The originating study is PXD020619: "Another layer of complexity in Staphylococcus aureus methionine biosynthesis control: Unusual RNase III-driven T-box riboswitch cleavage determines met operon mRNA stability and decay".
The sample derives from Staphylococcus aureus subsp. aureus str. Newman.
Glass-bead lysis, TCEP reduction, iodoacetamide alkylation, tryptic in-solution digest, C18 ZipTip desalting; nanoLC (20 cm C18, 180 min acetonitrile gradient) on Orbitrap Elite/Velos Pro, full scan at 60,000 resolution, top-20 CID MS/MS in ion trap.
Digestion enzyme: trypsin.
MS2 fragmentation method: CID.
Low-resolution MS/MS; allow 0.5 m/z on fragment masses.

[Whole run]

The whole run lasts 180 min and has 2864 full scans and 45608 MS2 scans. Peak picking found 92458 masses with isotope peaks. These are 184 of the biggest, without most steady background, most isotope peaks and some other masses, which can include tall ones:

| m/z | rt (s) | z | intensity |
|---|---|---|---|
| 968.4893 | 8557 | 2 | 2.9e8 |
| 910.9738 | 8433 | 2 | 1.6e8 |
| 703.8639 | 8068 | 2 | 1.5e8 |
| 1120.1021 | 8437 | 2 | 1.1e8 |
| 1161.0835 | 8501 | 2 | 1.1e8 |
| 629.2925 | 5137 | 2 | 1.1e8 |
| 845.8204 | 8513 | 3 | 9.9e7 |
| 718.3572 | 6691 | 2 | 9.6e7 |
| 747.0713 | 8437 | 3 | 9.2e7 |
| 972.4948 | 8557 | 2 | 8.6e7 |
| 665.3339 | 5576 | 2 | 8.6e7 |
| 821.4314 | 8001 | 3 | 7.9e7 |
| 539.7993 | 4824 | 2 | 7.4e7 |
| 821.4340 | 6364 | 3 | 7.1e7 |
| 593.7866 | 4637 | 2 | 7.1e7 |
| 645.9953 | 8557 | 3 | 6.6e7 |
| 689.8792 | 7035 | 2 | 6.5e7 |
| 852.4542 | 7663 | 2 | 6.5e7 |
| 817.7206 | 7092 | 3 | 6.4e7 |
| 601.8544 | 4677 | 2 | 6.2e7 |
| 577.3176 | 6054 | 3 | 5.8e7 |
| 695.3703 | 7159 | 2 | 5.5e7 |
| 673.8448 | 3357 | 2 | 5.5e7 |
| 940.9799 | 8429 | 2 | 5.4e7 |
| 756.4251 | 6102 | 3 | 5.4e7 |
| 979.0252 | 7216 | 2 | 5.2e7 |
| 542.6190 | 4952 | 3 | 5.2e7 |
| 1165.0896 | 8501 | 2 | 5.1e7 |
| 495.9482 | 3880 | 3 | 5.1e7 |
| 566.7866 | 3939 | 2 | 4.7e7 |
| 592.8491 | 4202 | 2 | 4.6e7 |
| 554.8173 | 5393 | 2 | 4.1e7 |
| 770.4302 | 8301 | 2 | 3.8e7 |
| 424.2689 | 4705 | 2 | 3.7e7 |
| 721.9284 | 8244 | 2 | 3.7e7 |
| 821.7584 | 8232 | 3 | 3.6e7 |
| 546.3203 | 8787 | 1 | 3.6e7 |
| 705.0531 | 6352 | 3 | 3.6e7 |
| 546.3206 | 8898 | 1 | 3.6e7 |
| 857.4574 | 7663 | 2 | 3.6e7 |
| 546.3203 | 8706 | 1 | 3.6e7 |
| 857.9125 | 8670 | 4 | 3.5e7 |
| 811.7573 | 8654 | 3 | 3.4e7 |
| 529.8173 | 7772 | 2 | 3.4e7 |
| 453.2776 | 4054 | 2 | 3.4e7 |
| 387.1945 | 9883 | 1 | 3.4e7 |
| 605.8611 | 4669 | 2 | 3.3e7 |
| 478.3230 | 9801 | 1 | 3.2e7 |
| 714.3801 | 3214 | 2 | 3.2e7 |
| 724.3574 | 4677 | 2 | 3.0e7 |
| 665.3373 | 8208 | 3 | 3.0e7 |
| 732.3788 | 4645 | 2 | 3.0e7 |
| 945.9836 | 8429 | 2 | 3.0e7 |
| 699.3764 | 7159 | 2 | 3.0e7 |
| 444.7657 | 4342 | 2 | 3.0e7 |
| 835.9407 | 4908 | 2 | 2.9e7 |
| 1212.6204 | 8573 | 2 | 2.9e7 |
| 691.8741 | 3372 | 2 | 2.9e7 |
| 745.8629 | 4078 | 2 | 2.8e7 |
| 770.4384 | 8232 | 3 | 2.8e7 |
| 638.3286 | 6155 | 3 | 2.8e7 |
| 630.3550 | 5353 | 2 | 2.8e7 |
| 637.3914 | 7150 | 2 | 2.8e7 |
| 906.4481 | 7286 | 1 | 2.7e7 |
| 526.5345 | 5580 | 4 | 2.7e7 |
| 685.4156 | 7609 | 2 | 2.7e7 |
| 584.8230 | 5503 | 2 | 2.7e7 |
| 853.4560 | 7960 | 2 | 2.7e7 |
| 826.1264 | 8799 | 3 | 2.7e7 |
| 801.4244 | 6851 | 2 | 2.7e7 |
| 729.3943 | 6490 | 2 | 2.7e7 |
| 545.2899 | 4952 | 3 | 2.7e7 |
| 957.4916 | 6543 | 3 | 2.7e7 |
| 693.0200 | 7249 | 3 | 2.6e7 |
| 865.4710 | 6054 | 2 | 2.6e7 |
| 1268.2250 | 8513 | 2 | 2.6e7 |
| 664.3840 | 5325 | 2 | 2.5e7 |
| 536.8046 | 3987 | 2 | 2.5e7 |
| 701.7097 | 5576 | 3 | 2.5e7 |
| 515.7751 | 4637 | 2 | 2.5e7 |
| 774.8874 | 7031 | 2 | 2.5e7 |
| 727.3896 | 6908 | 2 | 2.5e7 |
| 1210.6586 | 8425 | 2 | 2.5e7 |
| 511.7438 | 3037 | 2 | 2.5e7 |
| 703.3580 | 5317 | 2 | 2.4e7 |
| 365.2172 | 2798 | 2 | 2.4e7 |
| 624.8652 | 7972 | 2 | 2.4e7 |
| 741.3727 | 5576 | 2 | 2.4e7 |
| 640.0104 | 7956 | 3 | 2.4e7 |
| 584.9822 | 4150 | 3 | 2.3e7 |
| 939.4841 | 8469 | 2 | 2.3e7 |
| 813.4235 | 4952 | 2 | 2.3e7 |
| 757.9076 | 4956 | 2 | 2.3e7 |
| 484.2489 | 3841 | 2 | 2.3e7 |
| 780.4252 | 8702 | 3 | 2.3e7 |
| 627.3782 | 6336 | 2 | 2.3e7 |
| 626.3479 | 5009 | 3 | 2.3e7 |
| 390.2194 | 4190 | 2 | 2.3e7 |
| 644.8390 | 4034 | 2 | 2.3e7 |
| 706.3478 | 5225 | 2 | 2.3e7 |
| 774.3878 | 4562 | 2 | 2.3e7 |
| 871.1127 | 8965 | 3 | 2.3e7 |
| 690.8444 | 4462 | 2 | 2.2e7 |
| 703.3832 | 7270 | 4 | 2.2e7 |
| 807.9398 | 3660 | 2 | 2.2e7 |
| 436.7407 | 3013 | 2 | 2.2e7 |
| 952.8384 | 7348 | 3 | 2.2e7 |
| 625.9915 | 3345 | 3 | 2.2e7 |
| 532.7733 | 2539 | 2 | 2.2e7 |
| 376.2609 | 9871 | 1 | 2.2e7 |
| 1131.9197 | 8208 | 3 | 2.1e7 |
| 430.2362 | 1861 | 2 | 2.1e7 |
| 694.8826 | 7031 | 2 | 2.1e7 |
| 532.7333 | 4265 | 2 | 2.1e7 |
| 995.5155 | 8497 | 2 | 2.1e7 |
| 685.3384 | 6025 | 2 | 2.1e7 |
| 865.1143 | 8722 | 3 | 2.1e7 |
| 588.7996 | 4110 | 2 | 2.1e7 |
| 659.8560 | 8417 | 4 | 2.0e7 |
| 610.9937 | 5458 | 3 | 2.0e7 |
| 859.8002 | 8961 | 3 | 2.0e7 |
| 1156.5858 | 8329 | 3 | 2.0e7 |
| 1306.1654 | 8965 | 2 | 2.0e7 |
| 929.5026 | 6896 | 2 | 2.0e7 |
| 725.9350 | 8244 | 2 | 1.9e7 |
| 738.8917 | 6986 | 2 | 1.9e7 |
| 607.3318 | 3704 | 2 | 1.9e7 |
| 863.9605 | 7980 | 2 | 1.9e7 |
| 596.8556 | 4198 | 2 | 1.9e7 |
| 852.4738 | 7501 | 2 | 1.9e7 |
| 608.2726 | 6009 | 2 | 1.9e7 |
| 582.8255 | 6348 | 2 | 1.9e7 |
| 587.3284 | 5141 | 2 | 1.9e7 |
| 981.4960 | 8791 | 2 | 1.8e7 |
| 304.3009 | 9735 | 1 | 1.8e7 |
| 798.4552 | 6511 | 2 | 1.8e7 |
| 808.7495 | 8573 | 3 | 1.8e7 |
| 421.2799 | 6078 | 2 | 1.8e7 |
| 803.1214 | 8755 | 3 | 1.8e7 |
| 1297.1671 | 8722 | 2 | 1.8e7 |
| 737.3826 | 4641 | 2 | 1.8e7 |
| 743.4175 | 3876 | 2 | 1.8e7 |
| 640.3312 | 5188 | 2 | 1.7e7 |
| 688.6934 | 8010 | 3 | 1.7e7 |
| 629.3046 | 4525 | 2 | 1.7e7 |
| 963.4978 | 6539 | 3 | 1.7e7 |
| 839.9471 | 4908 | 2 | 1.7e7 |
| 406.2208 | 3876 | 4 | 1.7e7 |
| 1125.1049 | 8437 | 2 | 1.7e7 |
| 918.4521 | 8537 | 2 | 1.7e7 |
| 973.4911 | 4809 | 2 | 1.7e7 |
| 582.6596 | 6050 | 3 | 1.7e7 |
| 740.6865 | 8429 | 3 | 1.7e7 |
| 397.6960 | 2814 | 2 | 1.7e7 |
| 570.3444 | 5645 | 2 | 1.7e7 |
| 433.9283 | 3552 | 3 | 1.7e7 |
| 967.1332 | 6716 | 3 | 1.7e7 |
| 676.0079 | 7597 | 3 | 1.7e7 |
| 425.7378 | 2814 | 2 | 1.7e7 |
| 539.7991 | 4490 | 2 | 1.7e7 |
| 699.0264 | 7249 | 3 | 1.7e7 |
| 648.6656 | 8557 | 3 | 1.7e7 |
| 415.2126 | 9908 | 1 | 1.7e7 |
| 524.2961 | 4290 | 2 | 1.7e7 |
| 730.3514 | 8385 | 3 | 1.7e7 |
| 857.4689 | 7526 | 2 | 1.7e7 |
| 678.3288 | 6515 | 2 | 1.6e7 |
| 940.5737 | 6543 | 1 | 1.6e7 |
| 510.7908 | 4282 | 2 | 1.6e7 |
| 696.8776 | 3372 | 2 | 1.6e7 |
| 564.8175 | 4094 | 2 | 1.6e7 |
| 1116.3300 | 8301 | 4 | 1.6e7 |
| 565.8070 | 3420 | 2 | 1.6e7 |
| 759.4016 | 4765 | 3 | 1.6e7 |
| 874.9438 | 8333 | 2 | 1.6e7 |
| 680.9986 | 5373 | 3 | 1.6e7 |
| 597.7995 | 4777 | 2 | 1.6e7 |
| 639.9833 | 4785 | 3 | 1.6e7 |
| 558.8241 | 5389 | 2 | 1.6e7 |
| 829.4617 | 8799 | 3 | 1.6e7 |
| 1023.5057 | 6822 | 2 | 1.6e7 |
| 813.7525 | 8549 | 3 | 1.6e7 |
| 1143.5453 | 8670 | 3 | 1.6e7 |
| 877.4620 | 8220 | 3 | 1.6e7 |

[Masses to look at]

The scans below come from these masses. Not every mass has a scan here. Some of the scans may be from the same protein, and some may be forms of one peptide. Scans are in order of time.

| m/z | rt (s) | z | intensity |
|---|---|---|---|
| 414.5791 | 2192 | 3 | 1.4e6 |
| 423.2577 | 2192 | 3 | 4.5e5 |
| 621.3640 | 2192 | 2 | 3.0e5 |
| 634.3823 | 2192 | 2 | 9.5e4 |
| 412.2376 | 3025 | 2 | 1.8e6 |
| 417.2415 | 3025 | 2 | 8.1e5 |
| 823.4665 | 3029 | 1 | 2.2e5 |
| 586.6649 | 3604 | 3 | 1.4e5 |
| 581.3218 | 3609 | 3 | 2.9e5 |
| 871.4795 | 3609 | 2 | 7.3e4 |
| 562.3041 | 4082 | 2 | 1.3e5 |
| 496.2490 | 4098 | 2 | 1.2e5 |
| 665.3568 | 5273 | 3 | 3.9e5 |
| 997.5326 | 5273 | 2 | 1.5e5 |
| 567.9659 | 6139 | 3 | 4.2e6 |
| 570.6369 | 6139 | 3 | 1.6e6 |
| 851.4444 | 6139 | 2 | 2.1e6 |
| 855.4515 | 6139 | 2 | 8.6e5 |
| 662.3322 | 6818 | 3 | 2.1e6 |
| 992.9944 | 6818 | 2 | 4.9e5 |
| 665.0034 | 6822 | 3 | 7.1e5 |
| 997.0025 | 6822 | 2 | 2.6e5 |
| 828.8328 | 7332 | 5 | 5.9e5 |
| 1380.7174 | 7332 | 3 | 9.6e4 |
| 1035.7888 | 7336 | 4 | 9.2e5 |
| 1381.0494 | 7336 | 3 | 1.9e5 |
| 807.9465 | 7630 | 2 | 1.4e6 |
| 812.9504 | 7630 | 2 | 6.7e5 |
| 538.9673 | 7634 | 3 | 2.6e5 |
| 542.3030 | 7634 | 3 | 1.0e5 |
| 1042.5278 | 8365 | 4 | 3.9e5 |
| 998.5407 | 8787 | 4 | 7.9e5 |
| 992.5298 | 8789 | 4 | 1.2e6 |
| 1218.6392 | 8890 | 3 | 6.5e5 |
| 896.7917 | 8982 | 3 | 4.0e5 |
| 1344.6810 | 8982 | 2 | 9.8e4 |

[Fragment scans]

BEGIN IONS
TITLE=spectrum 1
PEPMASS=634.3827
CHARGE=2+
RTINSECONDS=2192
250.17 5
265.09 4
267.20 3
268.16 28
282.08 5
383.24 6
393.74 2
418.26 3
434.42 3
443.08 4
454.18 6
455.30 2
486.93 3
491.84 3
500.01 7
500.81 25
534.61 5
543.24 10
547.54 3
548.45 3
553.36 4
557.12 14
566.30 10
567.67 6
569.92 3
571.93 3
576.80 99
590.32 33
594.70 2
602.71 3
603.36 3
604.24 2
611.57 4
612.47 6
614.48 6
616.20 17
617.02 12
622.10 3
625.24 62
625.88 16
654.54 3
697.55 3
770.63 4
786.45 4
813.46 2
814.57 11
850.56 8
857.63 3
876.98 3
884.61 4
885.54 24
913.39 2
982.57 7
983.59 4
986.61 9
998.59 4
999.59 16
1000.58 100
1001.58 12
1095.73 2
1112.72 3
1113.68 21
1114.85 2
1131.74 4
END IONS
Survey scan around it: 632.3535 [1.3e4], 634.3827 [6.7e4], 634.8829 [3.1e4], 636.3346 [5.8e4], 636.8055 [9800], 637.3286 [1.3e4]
Plausible peptides:
- DR[Label:13C(6)15N(4)]K[Label:13C(6)15N(2)]PVTVADLK[Label:13C(6)15N(2)]	confident, 99%
Labelled peaks: 268.16 = y2+ +LK[Label:13C(6)15N(2)], 383.24 = y3+ +D, 454.18 = y4+ +A, 553.36 = y5+ +V, 654.54 = y6+ +T, 850.56 = y8+ +PV, 986.61 = y9+ +K[Label:13C(6)15N(2)], 576.80 = y10++ +R[Label:13C(6)15N(4)], 282.08 = b2+ +DR[Label:13C(6)15N(4)], 418.26 = b3+ +K[Label:13C(6)15N(2)], 614.48 = b5+ +PV, 814.57 = b7+ +TV, 885.54 = b8+ +A, 1000.58 = b9+ +D, 500.81 = b9++, 1113.68 = b10+ +L, 250.17 = y2-H2O+, 265.09 = b2-NH3+, 982.57 = b9-H2O+, 1095.73 = b10-H2O+, 625.24 = precursor-H2O++, 455.30 = y4+ isotope, 1001.58 = b9+ isotope, 1114.85 = b10+ isotope

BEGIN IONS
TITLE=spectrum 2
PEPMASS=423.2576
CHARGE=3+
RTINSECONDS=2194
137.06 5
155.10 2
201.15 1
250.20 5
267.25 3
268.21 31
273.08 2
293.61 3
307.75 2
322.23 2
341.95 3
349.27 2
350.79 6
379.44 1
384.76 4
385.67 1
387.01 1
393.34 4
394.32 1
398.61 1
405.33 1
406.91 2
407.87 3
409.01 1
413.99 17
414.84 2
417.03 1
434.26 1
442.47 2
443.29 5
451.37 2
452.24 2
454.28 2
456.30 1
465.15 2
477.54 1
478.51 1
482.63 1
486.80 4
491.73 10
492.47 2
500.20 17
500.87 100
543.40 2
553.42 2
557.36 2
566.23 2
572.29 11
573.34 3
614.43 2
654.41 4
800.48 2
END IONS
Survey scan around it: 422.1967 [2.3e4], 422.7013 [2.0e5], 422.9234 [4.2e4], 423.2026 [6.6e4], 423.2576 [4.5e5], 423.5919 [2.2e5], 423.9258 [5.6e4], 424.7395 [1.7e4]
Same neutral mass as scan 1, at another charge and at about the same time. Recurring here: scan 1's b9++, y2+ and y6+.
Plausible peptides:
- DR[Label:13C(6)15N(4)]K[Label:13C(6)15N(2)]PVTVADLK[Label:13C(6)15N(2)]	confident, 99%
Labelled peaks: 268.21 = y2+ +LK[Label:13C(6)15N(2)], 654.41 = y6+, 407.87 = b7++, 443.29 = b8++ +A, 500.87 = b9++ +D, 137.06 = y1-H2O+, 250.20 = y2-H2O+, 491.73 = b9-H2O++

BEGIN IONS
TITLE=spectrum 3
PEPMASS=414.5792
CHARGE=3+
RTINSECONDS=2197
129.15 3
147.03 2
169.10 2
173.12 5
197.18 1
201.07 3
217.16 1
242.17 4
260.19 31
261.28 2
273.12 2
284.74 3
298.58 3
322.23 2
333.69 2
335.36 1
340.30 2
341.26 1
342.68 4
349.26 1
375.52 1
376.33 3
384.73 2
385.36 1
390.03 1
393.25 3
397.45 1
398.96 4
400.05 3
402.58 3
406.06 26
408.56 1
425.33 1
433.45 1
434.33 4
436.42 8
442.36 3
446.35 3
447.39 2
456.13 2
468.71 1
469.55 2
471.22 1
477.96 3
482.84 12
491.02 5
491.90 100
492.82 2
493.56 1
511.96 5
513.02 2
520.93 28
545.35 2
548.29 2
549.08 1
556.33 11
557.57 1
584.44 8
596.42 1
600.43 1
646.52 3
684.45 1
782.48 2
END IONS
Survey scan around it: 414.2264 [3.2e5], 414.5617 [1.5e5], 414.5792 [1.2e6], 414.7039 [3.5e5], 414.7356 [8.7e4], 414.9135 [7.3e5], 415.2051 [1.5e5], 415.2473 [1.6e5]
Plausible peptides:
- DRKPVTVADLK	confident, 99%
Labelled peaks: 260.19 = y2+ +LK, 446.35 = y4+ +AD, 545.35 = y5+ +V, 646.52 = y6+ +T, 398.96 = b7++, 434.33 = b8++ +A, 491.90 = b9++ +D, 129.15 = y1-H2O+, 242.17 = y2-H2O+, 482.84 = b9-H2O++

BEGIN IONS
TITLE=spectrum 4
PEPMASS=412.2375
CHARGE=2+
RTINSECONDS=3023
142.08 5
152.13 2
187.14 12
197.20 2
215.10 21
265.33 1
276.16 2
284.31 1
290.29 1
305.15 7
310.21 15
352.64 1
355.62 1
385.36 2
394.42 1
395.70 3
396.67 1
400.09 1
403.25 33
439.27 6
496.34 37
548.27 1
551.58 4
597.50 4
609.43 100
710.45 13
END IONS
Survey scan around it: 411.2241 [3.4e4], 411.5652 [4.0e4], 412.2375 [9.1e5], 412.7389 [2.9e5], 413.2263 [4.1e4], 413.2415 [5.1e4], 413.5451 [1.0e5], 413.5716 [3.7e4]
Plausible peptides:
- ITIGYTR	confident, 99%
Labelled peaks: 276.16 = y2+ +TR, 439.27 = y3+ +Y, 496.34 = y4+ +G, 609.43 = y5+ +I, 305.15 = y5++, 710.45 = y6+ +T, 215.10 = b2+ +IT, 385.36 = b4+ +IG, 310.21 = b3-H2O+, 187.14 = a2+, 403.25 = precursor-H2O++

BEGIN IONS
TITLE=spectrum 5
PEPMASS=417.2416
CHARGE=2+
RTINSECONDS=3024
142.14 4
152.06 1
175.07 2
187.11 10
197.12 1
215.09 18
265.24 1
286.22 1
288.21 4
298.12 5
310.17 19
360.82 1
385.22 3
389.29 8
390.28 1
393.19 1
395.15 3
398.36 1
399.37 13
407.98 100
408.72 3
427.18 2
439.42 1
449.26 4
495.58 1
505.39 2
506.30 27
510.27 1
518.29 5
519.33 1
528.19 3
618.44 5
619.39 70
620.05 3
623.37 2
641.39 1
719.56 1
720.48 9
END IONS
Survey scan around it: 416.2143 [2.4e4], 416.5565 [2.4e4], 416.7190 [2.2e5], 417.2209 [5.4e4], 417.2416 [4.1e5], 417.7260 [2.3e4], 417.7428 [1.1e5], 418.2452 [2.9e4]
Compared with scan 4, the neutral mass is about 10.01 Da heavier. Shared peaks include that scan's b2+ and b4+. Moved by the same mass: that scan's y2+ to 286.22, y3+ to 449.26, y4+ to 506.30, y5+ to 619.39, y6+ to 720.48.
Plausible peptides:
- ITIGYTR[Label:13C(6)15N(4)]	confident, 99%
Labelled peaks: 286.22 = y2+ +TR[Label:13C(6)15N(4)], 449.26 = y3+ +Y, 506.30 = y4+ +G, 619.39 = y5+ +I, 720.48 = y6+ +T, 215.09 = b2+ +IT, 385.22 = b4+ +IG, 187.11 = a2+, 310.17 = b3-H2O+ or y5++, 407.98 = precursor-H2O++

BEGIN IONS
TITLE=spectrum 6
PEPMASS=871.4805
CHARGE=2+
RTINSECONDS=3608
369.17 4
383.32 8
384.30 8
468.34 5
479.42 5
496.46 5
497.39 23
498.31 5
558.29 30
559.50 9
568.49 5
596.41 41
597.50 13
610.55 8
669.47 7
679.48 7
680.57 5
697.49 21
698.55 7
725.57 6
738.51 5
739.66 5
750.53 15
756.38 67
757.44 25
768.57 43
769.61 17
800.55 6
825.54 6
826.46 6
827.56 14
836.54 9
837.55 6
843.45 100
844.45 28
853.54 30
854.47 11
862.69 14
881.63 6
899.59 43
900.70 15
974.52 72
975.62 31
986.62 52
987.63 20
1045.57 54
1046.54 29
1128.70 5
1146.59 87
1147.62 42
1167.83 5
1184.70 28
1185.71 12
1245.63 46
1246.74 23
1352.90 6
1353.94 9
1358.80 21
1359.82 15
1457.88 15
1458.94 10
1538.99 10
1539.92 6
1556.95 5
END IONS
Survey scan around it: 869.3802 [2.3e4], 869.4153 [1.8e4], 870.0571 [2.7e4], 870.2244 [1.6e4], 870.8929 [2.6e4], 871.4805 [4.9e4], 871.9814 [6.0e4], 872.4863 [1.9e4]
Plausible peptides:
- GKVVLVTAMSPTPAGEGK	confident, 99%
Labelled peaks: 558.29 = y6+, 756.38 = y8+ +PT, 843.45 = y9+ +S, 974.52 = y10+ +M, 1045.57 = y11+ +A, 1146.59 = y12+ +T, 1245.63 = y13+ +V, 1358.80 = y14+ +L, 1457.88 = y15+ +V, 1556.95 = y16+ +V, 384.30 = b4+, 497.39 = b5+ +L, 596.41 = b6+ +V, 697.49 = b7+ +T, 768.57 = b8+ +A, 899.59 = b9+ +M, 986.62 = b10+ +S, 1184.70 = b12+ +PT, 1352.90 = b14+ +PA, 1538.99 = b16+ +GE, 738.51 = y8-H2O+, 825.54 = y9-H2O+, 1128.70 = y12-H2O+, 479.42 = b5-H2O+, 679.48 = b7-H2O+, 750.53 = b8-H2O+, 881.63 = b9-H2O+, 1167.83 = b12-NH3+, 568.49 = a6+, 669.47 = a7+, 862.69 = precursor-H2O++, 498.31 = b5+ isotope, 597.50 = b6+ isotope, 698.55 = b7+ isotope, 757.44 = y8+ isotope, 769.61 = b8+ isotope, 844.45 = y9+ isotope, 900.70 = b9+ isotope, 975.62 = y10+ isotope, 987.63 = b10+ isotope, 1046.54 = y11+ isotope, 1147.62 = y12+ isotope, 1185.71 = b12+ isotope, 1246.74 = y13+ isotope, 1359.82 = y14+ isotope, 1458.94 = y15+ isotope

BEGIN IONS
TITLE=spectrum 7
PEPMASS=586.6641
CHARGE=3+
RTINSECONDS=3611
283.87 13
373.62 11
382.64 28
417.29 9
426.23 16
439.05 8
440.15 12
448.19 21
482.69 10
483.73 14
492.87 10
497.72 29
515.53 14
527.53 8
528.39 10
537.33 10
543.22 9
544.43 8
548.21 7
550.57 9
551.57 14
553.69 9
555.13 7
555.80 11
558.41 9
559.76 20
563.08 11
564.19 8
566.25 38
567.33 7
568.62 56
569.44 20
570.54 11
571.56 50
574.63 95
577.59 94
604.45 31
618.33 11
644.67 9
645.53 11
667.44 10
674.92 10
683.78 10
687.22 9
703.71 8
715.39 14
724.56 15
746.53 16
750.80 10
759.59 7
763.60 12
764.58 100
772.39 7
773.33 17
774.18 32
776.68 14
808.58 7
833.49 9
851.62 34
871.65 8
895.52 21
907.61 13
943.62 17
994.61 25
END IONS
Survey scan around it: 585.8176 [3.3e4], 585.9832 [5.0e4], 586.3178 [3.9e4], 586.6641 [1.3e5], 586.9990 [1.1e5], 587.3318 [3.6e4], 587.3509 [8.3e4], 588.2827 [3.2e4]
Plausible peptides:
- GK[Label:13C(6)15N(2)]VVLVTAMSPTPAGEGK[Label:13C(6)15N(2)]	confident, 99%
Labelled peaks: 566.25 = y6+, 283.87 = y6++, 667.44 = y7+ +T, 764.58 = y8+ +P, 426.23 = y9++ +S, 527.53 = y11++ +AM, 577.59 = y12++ +T, 604.45 = b6+, 776.68 = b8+ +TA, 907.61 = b9+ +M, 994.61 = b10+ +S, 645.53 = b13++ +PTP, 774.18 = b16++ +AGE, 548.21 = y6-H2O+, 759.59 = b8-NH3+, 567.33 = y6+ isotope

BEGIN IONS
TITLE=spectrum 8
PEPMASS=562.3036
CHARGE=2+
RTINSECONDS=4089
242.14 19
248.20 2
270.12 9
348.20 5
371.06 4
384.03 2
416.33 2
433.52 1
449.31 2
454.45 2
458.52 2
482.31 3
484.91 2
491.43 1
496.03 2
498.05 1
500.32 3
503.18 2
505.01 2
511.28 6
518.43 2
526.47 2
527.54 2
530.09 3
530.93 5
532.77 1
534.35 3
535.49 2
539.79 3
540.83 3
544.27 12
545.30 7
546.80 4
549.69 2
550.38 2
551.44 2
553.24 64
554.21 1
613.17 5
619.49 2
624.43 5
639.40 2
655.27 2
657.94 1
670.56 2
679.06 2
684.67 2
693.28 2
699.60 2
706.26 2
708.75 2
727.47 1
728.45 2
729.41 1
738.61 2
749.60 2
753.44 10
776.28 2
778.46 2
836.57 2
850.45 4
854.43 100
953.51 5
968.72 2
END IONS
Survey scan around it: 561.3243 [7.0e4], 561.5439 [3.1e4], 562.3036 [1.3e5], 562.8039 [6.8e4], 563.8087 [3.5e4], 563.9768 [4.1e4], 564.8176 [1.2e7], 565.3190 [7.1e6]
Plausible peptides:
- [Carbamidomethyl]-IVTEIYGGSK	fairly confident, 85%
- none of these	doubtful, 15%
Labelled peaks: 348.20 = y4+, 511.28 = y5+ +Y, 624.43 = y6+ +I, 753.44 = y7+ +E, 854.43 = y8+ +T, 953.51 = y9+ +V, 270.12 = b2+ +[Carbamidomethyl]-IV, 500.32 = b4+ +TE, 482.31 = b4-H2O+, 242.14 = a2+, 553.24 = precursor-H2O++

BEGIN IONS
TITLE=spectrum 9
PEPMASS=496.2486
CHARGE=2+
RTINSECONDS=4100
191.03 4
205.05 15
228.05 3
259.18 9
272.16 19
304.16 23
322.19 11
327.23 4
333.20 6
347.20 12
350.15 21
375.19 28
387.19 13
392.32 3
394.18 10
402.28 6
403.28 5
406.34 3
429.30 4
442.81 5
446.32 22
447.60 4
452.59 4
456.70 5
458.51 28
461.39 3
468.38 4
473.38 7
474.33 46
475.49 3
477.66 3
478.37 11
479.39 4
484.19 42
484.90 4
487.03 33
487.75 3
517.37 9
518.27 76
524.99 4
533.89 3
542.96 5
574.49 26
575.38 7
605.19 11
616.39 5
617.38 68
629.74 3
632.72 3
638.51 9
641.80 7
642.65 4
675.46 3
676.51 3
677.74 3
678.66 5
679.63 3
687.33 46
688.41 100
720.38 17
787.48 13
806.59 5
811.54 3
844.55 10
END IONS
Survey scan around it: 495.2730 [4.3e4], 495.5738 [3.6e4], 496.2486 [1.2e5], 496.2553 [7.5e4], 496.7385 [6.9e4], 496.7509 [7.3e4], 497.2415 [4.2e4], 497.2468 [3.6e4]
Plausible peptides:
- FGVAVMDSR[Label:13C(6)15N(4)]	confident, 99%
Labelled peaks: 272.16 = y2+ +SR[Label:13C(6)15N(4)], 387.19 = y3+ +D, 518.27 = y4+ +M, 617.38 = y5+ +V, 688.41 = y6+ +A, 787.48 = y7+ +V, 394.18 = y7++, 844.55 = y8+ +G, 205.05 = b2+ +FG, 304.16 = b3+ +V, 375.19 = b4+ +A, 474.33 = b5+ +V, 720.38 = b7+ +MD, 347.20 = a4+, 446.32 = a5+, 487.03 = precursor-H2O++, 475.49 = b5+ isotope

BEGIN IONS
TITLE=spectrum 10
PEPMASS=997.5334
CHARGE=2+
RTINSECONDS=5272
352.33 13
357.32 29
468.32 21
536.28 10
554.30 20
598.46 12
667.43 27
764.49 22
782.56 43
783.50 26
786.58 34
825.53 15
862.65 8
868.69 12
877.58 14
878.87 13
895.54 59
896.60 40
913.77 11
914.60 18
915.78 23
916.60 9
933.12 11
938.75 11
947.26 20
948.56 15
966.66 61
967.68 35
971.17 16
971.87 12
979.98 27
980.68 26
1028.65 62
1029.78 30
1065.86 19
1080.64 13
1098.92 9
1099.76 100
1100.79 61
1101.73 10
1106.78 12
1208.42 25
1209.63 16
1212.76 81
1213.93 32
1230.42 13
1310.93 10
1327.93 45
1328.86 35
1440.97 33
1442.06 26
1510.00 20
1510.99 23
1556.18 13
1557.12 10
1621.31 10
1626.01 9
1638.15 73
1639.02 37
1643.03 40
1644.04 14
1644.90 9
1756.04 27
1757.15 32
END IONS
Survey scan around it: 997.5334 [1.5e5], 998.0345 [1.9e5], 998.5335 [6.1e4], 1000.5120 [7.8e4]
Plausible peptides:
- THLSDLDIANQSTLQPIK	confident, 99%
Labelled peaks: 357.32 = y3+ +PIK, 598.46 = y5+ +LQ, 786.58 = y7+ +ST, 914.60 = y8+ +Q, 1028.65 = y9+ +N, 1099.76 = y10+ +A, 1212.76 = y11+ +I, 1327.93 = y12+ +D, 1440.97 = y13+ +L, 1643.03 = y15+ +SD, 1756.04 = y16+ +L, 878.87 = y16++, 947.26 = y17++ +H, 352.33 = b3+ +THL, 554.30 = b5+ +SD, 667.43 = b6+ +L, 782.56 = b7+ +D, 895.54 = b8+ +I, 966.66 = b9+ +A, 1080.64 = b10+ +N, 1510.00 = b14+, 468.32 = y4-NH3+, 1626.01 = y15-NH3+, 536.28 = b5-H2O+, 764.49 = b7-H2O+, 877.58 = b8-H2O+, 948.56 = b9-H2O+, 783.50 = b7+ isotope, 896.60 = b8+ isotope, 967.68 = b9+ isotope, 1029.78 = y9+ isotope, 1100.79 = y10+ isotope, 1213.93 = y11+ isotope, 1328.86 = y12+ isotope, 1442.06 = y13+ isotope, 1510.99 = b14+ isotope, 1644.04 = y15+ isotope, 1757.15 = y16+ isotope

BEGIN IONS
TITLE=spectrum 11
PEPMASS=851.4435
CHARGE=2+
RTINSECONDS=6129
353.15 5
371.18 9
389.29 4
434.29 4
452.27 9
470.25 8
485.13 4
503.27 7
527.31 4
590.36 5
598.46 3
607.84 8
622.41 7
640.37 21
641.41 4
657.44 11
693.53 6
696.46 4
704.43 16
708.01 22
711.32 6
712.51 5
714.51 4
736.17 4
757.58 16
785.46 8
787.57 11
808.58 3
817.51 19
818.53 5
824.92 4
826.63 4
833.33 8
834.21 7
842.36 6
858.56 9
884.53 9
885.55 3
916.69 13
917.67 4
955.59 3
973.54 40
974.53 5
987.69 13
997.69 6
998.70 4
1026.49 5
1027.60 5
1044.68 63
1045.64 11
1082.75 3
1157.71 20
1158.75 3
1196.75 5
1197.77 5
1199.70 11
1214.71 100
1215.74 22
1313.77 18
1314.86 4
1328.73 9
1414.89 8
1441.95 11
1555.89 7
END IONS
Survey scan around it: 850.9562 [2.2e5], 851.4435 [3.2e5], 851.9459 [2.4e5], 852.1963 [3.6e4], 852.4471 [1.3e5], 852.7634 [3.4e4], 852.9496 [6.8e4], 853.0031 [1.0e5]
Plausible peptides:
- STVTVGLADAFHELNK	confident, 99%
Labelled peaks: 503.27 = y4+, 787.57 = y6+ +FH, 858.56 = y7+ +A, 973.54 = y8+ +D, 1044.68 = y9+ +A, 1157.71 = y10+ +L, 1214.71 = y11+ +G, 607.84 = y11++, 1313.77 = y12+ +V, 657.44 = y12++, 1414.89 = y13+ +T, 708.01 = y13++, 757.58 = y14++ +V, 389.29 = b4+, 1199.70 = b12+, 1328.73 = b13+ +E, 1441.95 = b14+ +L, 1555.89 = b15+ +N, 622.41 = y5-H2O+, 955.59 = y8-H2O+, 1027.60 = y9-NH3+, 1196.75 = y11-H2O+, 1197.77 = y11-NH3+, 371.18 = b4-H2O+, 470.25 = b5-H2O+, 527.31 = b6-H2O+, 826.63 = b9-H2O+, 640.37 = y5+ or b7-H2O+, 974.53 = y8+ isotope, 1045.64 = y9+ isotope, 1158.75 = y10+ isotope, 1215.74 = y11+ isotope, 1314.86 = y12+ isotope

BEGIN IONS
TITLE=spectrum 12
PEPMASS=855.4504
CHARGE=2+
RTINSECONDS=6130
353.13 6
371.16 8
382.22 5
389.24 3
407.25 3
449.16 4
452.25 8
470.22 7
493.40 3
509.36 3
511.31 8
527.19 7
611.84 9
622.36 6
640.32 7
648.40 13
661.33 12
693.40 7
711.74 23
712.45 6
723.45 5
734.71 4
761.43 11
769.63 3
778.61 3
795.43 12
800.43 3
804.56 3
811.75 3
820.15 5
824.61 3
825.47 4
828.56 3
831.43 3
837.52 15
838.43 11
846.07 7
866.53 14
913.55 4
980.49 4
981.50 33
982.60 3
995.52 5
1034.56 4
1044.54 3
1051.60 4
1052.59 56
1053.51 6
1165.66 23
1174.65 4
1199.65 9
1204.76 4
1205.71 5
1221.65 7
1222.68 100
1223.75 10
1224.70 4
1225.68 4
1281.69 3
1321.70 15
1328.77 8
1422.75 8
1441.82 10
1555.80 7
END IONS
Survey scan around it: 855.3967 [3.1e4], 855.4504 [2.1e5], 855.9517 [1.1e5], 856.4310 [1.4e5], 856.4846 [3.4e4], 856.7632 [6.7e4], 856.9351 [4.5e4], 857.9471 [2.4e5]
Relative to scan 11, the neutral mass is about 8.01 Da heavier. Shared peaks include scan 11's b4+, b12+, b13+, b14+ and b15+. Shifted by that mass: scan 11's y4+ to 511.31, y6+ to 795.43, y7+ to 866.53, y8+ to 981.50, y9+ to 1052.59.
Plausible peptides:
- STVTVGLADAFHELNK[Label:13C(6)15N(2)]	confident, 99%
Labelled peaks: 382.22 = y3+ +LNK[Label:13C(6)15N(2)], 511.31 = y4+ +E, 648.40 = y5+ +H, 795.43 = y6+ +F, 866.53 = y7+ +A, 981.50 = y8+ +D, 1052.59 = y9+ +A, 1165.66 = y10+ +L, 1222.68 = y11+ +G, 611.84 = y11++, 1321.70 = y12+ +V, 661.33 = y12++, 1422.75 = y13+ +T, 761.43 = y14++ +V, 389.24 = b4+, 1199.65 = b12+, 1328.77 = b13+ +E, 1441.82 = b14+ +L, 1555.80 = b15+ +N, 493.40 = y4-H2O+, 1204.76 = y11-H2O+, 1205.71 = y11-NH3+, 371.16 = b4-H2O+, 470.22 = b5-H2O+, 640.32 = b7-H2O+, 1044.54 = b11-H2O+, 982.60 = y8+ isotope, 1053.51 = y9+ isotope, 1223.75 = y11+ isotope

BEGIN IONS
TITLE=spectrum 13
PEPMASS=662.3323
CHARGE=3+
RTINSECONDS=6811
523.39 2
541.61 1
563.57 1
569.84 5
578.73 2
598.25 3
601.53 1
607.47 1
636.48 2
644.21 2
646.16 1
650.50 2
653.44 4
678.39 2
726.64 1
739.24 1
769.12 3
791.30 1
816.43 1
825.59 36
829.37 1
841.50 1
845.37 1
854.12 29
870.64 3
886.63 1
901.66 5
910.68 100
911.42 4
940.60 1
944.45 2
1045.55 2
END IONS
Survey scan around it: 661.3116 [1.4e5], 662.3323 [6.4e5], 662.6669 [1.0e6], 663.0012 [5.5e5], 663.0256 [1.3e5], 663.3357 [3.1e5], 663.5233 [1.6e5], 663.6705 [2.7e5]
Plausible peptides:
- KPAALNMDVTDDGHAIGLF	confident, 99%
Labelled peaks: 1045.55 = y10+, 636.48 = b12++, 769.12 = b15++ +GHA, 825.59 = b16++ +I, 854.12 = b17++ +G, 910.68 = b18++ +L, 901.66 = b18-H2O++

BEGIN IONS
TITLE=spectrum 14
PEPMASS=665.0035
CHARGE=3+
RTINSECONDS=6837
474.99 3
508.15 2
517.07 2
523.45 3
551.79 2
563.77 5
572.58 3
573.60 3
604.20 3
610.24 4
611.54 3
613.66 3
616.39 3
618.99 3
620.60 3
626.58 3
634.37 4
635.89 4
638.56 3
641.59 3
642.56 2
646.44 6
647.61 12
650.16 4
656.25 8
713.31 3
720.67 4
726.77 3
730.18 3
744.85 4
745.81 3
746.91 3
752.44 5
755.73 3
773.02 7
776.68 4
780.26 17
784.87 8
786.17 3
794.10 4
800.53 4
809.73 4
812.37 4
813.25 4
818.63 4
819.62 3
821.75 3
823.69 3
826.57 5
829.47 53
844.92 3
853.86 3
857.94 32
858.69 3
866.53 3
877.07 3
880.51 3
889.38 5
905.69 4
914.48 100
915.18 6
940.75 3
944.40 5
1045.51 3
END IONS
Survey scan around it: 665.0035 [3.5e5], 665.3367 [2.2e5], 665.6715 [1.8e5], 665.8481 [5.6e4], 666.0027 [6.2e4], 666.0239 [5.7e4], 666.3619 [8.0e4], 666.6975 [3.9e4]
Relative to scan 13, the neutral mass is about 8.01 Da heavier. Recurring here: that scan's y10+. Moved by the same mass, divided by the ion's charge: that scan's b17++ to 857.94, b18++ to 914.48.
Plausible peptides:
- K[Label:13C(6)15N(2)]PAALNMDVTDDGHAIGLF	confident, 99%
Labelled peaks: 829.47 = y8+, 944.40 = y9+ +D, 1045.51 = y10+ +T, 857.94 = b17++, 914.48 = b18++ +L

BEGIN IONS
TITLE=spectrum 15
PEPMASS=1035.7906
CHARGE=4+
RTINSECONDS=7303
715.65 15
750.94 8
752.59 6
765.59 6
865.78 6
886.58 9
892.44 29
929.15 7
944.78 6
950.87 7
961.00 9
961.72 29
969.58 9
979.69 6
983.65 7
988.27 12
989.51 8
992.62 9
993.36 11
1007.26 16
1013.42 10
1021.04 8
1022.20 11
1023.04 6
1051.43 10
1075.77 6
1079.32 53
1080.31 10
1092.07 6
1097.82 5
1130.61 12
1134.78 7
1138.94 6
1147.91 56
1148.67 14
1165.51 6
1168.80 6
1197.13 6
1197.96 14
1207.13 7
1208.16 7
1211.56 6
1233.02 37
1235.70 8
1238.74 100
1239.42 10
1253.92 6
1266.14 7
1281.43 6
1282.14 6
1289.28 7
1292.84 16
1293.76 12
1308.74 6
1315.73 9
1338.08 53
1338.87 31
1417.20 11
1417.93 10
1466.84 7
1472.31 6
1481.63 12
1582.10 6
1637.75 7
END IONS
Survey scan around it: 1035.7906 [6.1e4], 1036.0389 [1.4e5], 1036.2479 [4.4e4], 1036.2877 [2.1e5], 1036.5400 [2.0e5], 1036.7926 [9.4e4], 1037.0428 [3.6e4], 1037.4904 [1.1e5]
Plausible peptides:
- DAIKPNLVQSIEGTPALVHGGPFANIAHGC[Carbamidomethyl]NSILATETAR	confident, 99%
Labelled peaks: 961.72 = y9+, 1075.77 = y10+ +N, 1235.70 = y11+ +C[Carbamidomethyl], 1292.84 = y12+ +G, 715.65 = y13++ +H, 750.94 = y14++ +A, 1022.20 = y19++, 1079.32 = y21++ +GG, 1147.91 = y22++ +H, 1197.13 = y23++ +V, 1253.92 = y24++ +L, 1289.28 = y25++ +A, 1338.08 = y26++ +P, 892.44 = y26+++, 1417.20 = y28++ +GT, 1481.63 = y29++ +E, 1130.61 = y33+++, 1238.74 = y36+++ +PNL, 752.59 = b7+, 979.69 = b9+ +VQ, 1308.74 = b12+ +SIE, 1466.84 = b14+ +GT, 992.62 = b19++, 1021.04 = b20++ +G, 1207.13 = b24++, 969.58 = b29+++, 1293.76 = y12+ isotope

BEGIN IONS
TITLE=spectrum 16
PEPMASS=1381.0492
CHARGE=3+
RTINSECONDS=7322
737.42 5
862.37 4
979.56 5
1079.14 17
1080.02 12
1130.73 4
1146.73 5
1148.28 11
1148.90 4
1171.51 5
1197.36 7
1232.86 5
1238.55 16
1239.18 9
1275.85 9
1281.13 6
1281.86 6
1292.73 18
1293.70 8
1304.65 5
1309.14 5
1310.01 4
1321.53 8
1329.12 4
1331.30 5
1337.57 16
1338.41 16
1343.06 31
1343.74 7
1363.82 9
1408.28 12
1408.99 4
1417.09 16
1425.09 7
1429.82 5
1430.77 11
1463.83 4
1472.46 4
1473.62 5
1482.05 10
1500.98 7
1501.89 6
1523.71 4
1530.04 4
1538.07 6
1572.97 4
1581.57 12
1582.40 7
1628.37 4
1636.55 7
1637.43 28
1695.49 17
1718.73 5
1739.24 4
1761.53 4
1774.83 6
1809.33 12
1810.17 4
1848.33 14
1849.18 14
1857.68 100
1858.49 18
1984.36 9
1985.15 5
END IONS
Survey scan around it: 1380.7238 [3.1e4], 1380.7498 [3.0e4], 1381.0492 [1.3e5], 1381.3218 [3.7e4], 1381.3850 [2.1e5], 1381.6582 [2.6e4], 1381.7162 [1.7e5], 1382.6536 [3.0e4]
Plausible peptides:
- DAIKPNLVQSIEGTPALVHGGPFAN[Deamidated]IAHGC[Carbamidomethyl]NSILATETAR	tentative, 40%
- DAIKPNLVQSIEGTPALVHGGPFANIAHGC[Carbamidomethyl]N[Deamidated]SILATETAR	doubtful, 20%
- DAIKPNLVQSIEGTPALVHGGPFANIAHGC[Carbamidomethyl]NSILATETAR via the M+1 peak	doubtful, 5%
- none of these	doubtful, 35%
Labelled peaks for the leading candidate: 1292.73 = y12+, 1429.82 = y13+ +H, 1148.28 = y22++, 1338.41 = y26++, 1417.09 = y28++ +GT, 1482.05 = y29++ +E, 1695.49 = y33++, 1130.73 = y33+++, 1809.33 = y35++ +NL, 1857.68 = y36++ +P, 1343.06 = y39+++ +AIK, 979.56 = b9+, 1321.53 = b26++, 1408.28 = y28-H2O++, 1581.57 = y31++ or b31-H2O++, 1984.36 = b39++ or b19+, 1293.70 = y12+ isotope

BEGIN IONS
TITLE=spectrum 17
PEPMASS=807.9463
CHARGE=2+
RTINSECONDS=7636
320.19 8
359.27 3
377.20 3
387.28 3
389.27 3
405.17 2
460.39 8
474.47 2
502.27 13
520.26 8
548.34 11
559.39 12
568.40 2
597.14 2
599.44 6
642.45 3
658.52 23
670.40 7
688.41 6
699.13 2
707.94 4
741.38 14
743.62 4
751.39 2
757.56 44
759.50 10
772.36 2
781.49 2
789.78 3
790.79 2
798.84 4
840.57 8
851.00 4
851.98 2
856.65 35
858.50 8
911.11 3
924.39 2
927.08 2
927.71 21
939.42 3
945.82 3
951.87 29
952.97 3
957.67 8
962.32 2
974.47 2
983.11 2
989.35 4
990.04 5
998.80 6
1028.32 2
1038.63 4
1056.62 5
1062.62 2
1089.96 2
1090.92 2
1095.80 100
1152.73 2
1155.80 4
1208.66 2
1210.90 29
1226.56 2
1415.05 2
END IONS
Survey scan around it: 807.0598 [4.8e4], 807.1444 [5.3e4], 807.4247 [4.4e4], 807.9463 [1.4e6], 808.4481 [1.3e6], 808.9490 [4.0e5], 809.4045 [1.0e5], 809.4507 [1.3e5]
Plausible peptides:
- EAGFDPAAVVVVATIR	confident, 99%
Labelled peaks: 389.27 = y3+ +TIR, 460.39 = y4+ +A, 559.39 = y5+ +V, 658.52 = y6+ +V, 757.56 = y7+ +V, 856.65 = y8+ +V, 927.71 = y9+ +A, 998.80 = y10+ +A, 1095.80 = y11+ +P, 548.34 = y11++, 1210.90 = y12+ +D, 707.94 = y14++ +GF, 743.62 = y15++ +A, 520.26 = b5+, 688.41 = b7+ +PA, 759.50 = b8+ +A, 858.50 = b9+ +V, 957.67 = b10+ +V, 1056.62 = b11+ +V, 1155.80 = b12+ +V, 387.28 = b4-H2O+, 502.27 = b5-H2O+, 599.44 = b6-H2O+, 670.40 = b7-H2O+, 741.38 = b8-H2O+, 840.57 = b9-H2O+, 1038.63 = b11-H2O+, 1208.66 = b13-H2O+, 377.20 = a4+

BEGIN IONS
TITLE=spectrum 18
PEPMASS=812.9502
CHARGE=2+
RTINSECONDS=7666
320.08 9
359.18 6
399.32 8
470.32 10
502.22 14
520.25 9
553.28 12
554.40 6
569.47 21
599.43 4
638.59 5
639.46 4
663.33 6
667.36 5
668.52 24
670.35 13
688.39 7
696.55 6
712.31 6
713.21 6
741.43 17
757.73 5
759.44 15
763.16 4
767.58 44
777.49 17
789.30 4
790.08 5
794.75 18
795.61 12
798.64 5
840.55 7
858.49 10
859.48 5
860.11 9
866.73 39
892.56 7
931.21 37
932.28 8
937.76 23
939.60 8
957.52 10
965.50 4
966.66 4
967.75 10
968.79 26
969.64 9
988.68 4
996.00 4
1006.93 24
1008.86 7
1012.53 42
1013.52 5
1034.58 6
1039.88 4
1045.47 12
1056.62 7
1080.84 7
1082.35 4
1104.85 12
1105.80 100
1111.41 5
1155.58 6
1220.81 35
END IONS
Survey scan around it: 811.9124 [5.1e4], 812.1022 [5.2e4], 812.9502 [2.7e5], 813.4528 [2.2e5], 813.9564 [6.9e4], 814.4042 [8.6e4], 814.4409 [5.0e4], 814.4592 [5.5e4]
Compared with scan 17, the neutral mass is about 10.01 Da heavier. The peaks in common include that scan's b5+, b7+, b8+, b9+, b10+, b11+ and b12+. Shifted by that mass: scan 17's y3+ to 399.32, y4+ to 470.32, y5+ to 569.47, y6+ to 668.52, y7+ to 767.58.
Plausible peptides:
- EAGFDPAAVVVVATIR[Label:13C(6)15N(4)]	confident, 99%
Labelled peaks: 399.32 = y3+ +TIR[Label:13C(6)15N(4)], 470.32 = y4+ +A, 569.47 = y5+ +V, 668.52 = y6+ +V, 767.58 = y7+ +V, 866.73 = y8+ +V, 937.76 = y9+ +A, 1008.86 = y10+ +A, 1105.80 = y11+ +P, 1220.81 = y12+ +D, 520.25 = b5+, 688.39 = b7+ +PA, 759.44 = b8+ +A, 858.49 = b9+ +V, 957.52 = b10+ +V, 1056.62 = b11+ +V, 1155.58 = b12+ +V, 502.22 = b5-H2O+, 599.43 = b6-H2O+, 670.35 = b7-H2O+, 741.43 = b8-H2O+, 840.55 = b9-H2O+, 939.60 = b10-H2O+, 859.48 = b9+ isotope

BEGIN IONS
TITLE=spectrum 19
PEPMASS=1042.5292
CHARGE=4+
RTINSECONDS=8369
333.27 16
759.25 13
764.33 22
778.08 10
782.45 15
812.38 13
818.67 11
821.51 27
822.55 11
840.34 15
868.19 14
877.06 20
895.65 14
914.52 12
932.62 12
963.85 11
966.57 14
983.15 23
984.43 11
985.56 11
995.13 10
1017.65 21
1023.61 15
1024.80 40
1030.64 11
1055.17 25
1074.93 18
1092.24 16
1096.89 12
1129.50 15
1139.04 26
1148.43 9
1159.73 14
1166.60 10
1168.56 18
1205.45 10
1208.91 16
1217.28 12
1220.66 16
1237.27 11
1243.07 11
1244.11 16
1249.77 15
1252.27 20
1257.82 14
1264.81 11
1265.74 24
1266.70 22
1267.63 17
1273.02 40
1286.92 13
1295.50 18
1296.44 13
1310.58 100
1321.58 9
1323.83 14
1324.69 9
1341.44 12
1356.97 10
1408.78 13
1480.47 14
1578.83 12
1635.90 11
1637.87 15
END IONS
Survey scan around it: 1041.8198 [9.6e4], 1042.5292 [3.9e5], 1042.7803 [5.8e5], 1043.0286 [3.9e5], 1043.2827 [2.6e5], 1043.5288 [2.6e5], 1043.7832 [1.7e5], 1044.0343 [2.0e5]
Plausible peptides:
- THLSDLDIANQSTLQPIKDIAASVGISEDALEPYGH[Carbamidomethyl]YK	tentative, 45%
- THLSDLDIANQSTLQPIKD[Carbamidomethyl]IAASVGISEDALEPYGHYK	doubtful, 5%
- THLSDLDIANQSTLQPIK[Carbamidomethyl]DIAASVGISEDALEPYGHYK	doubtful, 5%
- none of these	tentative, 45%
The peaks do not settle the modification site.
Labelled peaks for the leading candidate: 821.51 = y6+, 1249.77 = y10+, 1578.83 = y13+ +ISE, 1635.90 = y14+ +G, 818.67 = y14++, 1096.89 = y20++, 1265.74 = y23++ +PIK, 1480.47 = y27++, 1273.02 = y35+++, 1310.58 = y36+++ +L, 782.45 = b7+, 895.65 = b8+ +I, 966.57 = b9+ +A, 1637.87 = b15+, 1295.50 = b25++, 1341.44 = b37+++, 932.62 = y7-H2O+, 868.19 = b16++ or y15++, 1129.50 = b21-H2O++ or y31+++, 1217.28 = y22++ or b23++, 822.55 = y6+ isotope

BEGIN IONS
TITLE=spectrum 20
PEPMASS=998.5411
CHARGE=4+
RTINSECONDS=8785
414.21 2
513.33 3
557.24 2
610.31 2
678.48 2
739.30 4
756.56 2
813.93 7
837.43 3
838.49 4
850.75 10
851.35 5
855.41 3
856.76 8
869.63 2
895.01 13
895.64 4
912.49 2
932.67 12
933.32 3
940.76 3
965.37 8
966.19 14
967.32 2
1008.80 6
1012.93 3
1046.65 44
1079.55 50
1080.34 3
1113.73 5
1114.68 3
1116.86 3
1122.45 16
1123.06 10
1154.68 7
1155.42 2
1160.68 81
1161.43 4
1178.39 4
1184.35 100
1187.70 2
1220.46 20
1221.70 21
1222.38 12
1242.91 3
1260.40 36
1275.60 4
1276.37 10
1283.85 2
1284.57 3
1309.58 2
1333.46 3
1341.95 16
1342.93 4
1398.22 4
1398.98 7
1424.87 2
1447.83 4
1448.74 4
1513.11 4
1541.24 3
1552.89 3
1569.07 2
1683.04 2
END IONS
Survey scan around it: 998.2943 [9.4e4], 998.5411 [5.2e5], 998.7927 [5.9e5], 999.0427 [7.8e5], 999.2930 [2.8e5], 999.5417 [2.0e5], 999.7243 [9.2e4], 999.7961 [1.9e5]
Plausible peptides:
- GGVDLANEVLEVIDQPNSFK[Label:13C(6)15N(2)]PLYELELPLEQK[Label:13C(6)15N(2)]IEK[Label:13C(6)15N(2)]	confident, 99%
Labelled peaks: 1113.73 = y9+, 1242.91 = y10+ +E, 678.48 = y11++ +L, 1220.46 = y20++, 856.76 = y21+++ +Q, 1341.95 = y22++ +D, 895.01 = y22+++, 1398.22 = y23++ +I, 932.67 = y23+++, 1447.83 = y24++ +V, 1569.07 = y26++ +LE, 1046.65 = y26+++, 1683.04 = y28++ +EV, 1122.45 = y28+++, 1160.68 = y29+++ +N, 1184.35 = y30+++ +A, 1221.70 = y31+++ +L, 1260.40 = y32+++ +D, 513.33 = b6+, 855.41 = b9+ +NEV, 1424.87 = b14+, 1552.89 = b15+ +Q, 850.75 = y21-H2O+++, 610.31 = b7-NH3+, 739.30 = b8-NH3+, 837.43 = b9-H2O+, 838.49 = b9-NH3+, 1079.55 = y27+++ or b11-H2O+

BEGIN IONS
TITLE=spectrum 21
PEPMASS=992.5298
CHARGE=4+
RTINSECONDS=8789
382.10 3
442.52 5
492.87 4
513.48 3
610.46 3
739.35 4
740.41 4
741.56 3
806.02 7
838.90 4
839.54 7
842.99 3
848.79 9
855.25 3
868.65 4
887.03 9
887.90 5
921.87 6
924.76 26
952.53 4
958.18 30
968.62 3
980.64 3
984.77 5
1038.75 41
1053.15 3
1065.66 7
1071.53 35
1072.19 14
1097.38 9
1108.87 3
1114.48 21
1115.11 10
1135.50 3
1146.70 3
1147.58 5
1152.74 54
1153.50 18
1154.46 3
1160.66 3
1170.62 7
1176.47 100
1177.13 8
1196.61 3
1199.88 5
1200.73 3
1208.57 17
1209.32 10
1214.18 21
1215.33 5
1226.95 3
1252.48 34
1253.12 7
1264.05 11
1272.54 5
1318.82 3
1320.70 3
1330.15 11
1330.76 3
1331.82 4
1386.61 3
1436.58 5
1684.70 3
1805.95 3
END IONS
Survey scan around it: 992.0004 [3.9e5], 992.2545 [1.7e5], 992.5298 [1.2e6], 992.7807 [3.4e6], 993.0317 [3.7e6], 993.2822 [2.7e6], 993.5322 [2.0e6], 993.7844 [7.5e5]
Against scan 20, the neutral mass is about 24.05 Da lighter. Recurring here: scan 20's b9+. Shifted by that mass, divided by the ion's charge: that scan's y21+++ to 848.79, y22++ to 1330.15, y23+++ to 924.76, y28+++ to 1114.48, y29+++ to 1152.74.
Plausible peptides:
- GGVDLANEVLEVIDQPNSFKPLYELELPLEQKIEK	fairly confident, 90%
Labelled peaks: 848.79 = y21+++, 1330.15 = y22++ +D, 924.76 = y23+++ +I, 1071.53 = y27+++, 1114.48 = y28+++ +E, 1152.74 = y29+++ +N, 1252.48 = y32+++ +DLA, 855.25 = b9+, 1196.61 = b12+ +LEV, 1209.32 = y10-NH3+, 887.03 = y22+++ or y7+, 1097.38 = y9+ or b11+, 1208.57 = y10-H2O+ or y20++

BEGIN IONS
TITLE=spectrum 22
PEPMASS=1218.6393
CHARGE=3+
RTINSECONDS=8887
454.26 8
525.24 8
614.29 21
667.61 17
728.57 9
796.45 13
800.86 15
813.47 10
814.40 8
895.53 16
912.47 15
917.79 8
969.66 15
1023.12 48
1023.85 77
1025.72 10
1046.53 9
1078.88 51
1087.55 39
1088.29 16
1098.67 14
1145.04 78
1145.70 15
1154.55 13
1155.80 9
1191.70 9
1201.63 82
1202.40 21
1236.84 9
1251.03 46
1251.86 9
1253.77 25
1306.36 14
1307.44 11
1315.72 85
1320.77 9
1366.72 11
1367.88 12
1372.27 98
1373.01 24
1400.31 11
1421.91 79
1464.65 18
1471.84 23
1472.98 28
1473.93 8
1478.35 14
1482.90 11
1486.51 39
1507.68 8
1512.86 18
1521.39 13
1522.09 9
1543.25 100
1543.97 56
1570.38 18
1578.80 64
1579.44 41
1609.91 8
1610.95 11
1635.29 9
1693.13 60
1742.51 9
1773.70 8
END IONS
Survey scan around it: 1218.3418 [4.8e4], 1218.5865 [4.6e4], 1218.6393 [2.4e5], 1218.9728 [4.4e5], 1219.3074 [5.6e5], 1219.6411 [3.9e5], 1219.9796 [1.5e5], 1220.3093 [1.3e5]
Plausible peptides:
- [Carbamidomethyl]-GGVDLANEVLEVIDQPNSFKPLYELELPLEQK	tentative, 55%
- none of these	tentative, 45%
Labelled peaks: 614.29 = y5+, 969.66 = y8+ +LEL, 1098.67 = y9+ +E, 1471.84 = y12+ +PLY, 917.79 = y15++ +SFK, 1023.12 = y17++ +PN, 1087.55 = y18++ +Q, 1145.04 = y19++ +D, 1201.63 = y20++ +I, 1251.03 = y21++ +V, 1543.25 = y26++, 1578.80 = y27++ +A, 1635.29 = y28++ +L, 813.47 = b8+, 912.47 = b9+ +V, 1025.72 = b10+ +L, 1154.55 = b11+ +E, 1253.77 = b12+ +V, 1366.72 = b13+ +I, 1609.91 = b15+ +DQ, 1306.36 = y22-H2O++, 796.45 = b8-NH3+, 895.53 = b9-NH3+, 1464.65 = b26++ or b14-NH3+, 1367.88 = b13+ isotope

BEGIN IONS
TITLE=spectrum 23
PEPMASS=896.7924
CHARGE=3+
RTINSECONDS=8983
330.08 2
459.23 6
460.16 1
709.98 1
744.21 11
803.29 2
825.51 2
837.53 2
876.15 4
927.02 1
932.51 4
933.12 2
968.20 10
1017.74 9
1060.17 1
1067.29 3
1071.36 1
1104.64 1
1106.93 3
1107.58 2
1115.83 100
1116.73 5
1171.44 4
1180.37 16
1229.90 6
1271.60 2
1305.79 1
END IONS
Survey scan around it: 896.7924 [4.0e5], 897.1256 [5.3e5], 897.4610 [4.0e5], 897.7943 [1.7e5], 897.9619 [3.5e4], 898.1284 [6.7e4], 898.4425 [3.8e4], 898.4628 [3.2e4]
Plausible peptides:
- [Delta:H(2)C(2)]-FGVEPVVAINAFIHDTDAEVEYVK	fairly confident, 85%
- none of these	doubtful, 15%
Labelled peaks: 876.15 = y15++, 932.51 = y16++ +I, 968.20 = y17++ +A, 1115.83 = y20++ +PVV, 744.21 = y20+++, 1180.37 = y21++ +E, 1229.90 = y22++ +V, 330.08 = b3+ +[Delta:H(2)C(2)]-FGV, 459.23 = b4+ +E, 825.51 = b8+, 1017.74 = y18++ or b19-H2O++, 460.16 = b4+ isotope

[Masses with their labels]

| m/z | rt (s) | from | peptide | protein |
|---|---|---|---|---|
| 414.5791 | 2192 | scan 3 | DRKPVTVADLK | fhs |
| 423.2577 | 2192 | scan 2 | DR[Label:13C(6)15N(4)]K[Label:13C(6)15N(2)]PVTVADLK[Label:13C(6)15N(2)] | fhs |
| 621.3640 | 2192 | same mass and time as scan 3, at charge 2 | DRKPVTVADLK | fhs |
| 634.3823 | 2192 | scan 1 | DR[Label:13C(6)15N(4)]K[Label:13C(6)15N(2)]PVTVADLK[Label:13C(6)15N(2)] | fhs |
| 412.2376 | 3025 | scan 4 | ITIGYTR | fhs |
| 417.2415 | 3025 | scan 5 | ITIGYTR[Label:13C(6)15N(4)] | fhs |
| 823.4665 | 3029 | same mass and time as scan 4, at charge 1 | ITIGYTR | fhs |
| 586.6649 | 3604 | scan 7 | GK[Label:13C(6)15N(2)]VVLVTAMSPTPAGEGK[Label:13C(6)15N(2)] | fhs |
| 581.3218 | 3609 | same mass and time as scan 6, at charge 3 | GKVVLVTAMSPTPAGEGK | fhs |
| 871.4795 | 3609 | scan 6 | GKVVLVTAMSPTPAGEGK | fhs |
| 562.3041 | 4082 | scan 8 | [Carbamidomethyl]-IVTEIYGGSK | fhs |
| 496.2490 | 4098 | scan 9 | FGVAVMDSR[Label:13C(6)15N(4)] | accD |
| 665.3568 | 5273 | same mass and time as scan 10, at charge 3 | THLSDLDIANQSTLQPIK | fhs |
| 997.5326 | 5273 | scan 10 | THLSDLDIANQSTLQPIK | fhs |
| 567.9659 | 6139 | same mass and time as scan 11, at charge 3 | STVTVGLADAFHELNK | fhs |
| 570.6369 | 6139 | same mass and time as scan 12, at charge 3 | STVTVGLADAFHELNK[Label:13C(6)15N(2)] | fhs |
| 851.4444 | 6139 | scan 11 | STVTVGLADAFHELNK | fhs |
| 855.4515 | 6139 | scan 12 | STVTVGLADAFHELNK[Label:13C(6)15N(2)] | fhs |
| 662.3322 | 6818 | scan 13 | KPAALNMDVTDDGHAIGLF | fhs |
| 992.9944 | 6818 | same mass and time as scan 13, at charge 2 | KPAALNMDVTDDGHAIGLF | fhs |
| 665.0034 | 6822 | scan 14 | K[Label:13C(6)15N(2)]PAALNMDVTDDGHAIGLF | fhs |
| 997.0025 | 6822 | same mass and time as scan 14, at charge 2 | K[Label:13C(6)15N(2)]PAALNMDVTDDGHAIGLF | fhs |
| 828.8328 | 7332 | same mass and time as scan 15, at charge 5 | DAIKPNLVQSIEGTPALVHGGPFANIAHGC[Carbamidomethyl]NSILATETAR | fhs |
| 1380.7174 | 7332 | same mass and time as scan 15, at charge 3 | DAIKPNLVQSIEGTPALVHGGPFANIAHGC[Carbamidomethyl]NSILATETAR | fhs |
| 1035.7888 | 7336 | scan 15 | DAIKPNLVQSIEGTPALVHGGPFANIAHGC[Carbamidomethyl]NSILATETAR | fhs |
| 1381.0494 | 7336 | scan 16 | DAIKPNLVQSIEGTPALVHGGPFAN[Deamidated]IAHGC[Carbamidomethyl]NSILATETAR (only a guess) | fhs, if the peptide is right |
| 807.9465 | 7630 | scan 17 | EAGFDPAAVVVVATIR | fhs |
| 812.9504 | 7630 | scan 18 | EAGFDPAAVVVVATIR[Label:13C(6)15N(4)] | fhs |
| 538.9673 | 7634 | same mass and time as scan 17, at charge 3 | EAGFDPAAVVVVATIR | fhs |
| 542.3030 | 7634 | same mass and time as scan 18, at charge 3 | EAGFDPAAVVVVATIR[Label:13C(6)15N(4)] | fhs |
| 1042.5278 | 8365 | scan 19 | THLSDLDIANQSTLQPIKDIAASVGISEDALEPYGH[Carbamidomethyl]YK (only a guess) | fhs, if the peptide is right |
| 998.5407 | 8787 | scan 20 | GGVDLANEVLEVIDQPNSFK[Label:13C(6)15N(2)]PLYELELPLEQK[Label:13C(6)15N(2)]IEK[Label:13C(6)15N(2)] | fhs |
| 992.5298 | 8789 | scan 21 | GGVDLANEVLEVIDQPNSFKPLYELELPLEQKIEK | fhs |
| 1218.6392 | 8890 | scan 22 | [Carbamidomethyl]-GGVDLANEVLEVIDQPNSFKPLYELELPLEQK (uncertain) | fhs, if the peptide is right |
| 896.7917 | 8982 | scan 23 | [Delta:H(2)C(2)]-FGVEPVVAINAFIHDTDAEVEYVK | fhs |
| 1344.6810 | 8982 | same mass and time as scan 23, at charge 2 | [Delta:H(2)C(2)]-FGVEPVVAINAFIHDTDAEVEYVK | fhs |

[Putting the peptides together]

- Scans 1, 2, 3, 4, 5, 6, 7, 8, 10, 11, 12, 13, 14, 15, 17, 18, 20, 21 and 23: 11 peptides of Formate--tetrahydrofolate ligase (fhs, A6QHR5). These scans cover residues 2-19, 54-87, 222-239, 250-289, 317-332, 370-393, 415-459 and 537-555 of its 555 residues. Scans 16, 19 and 22 may belong here too.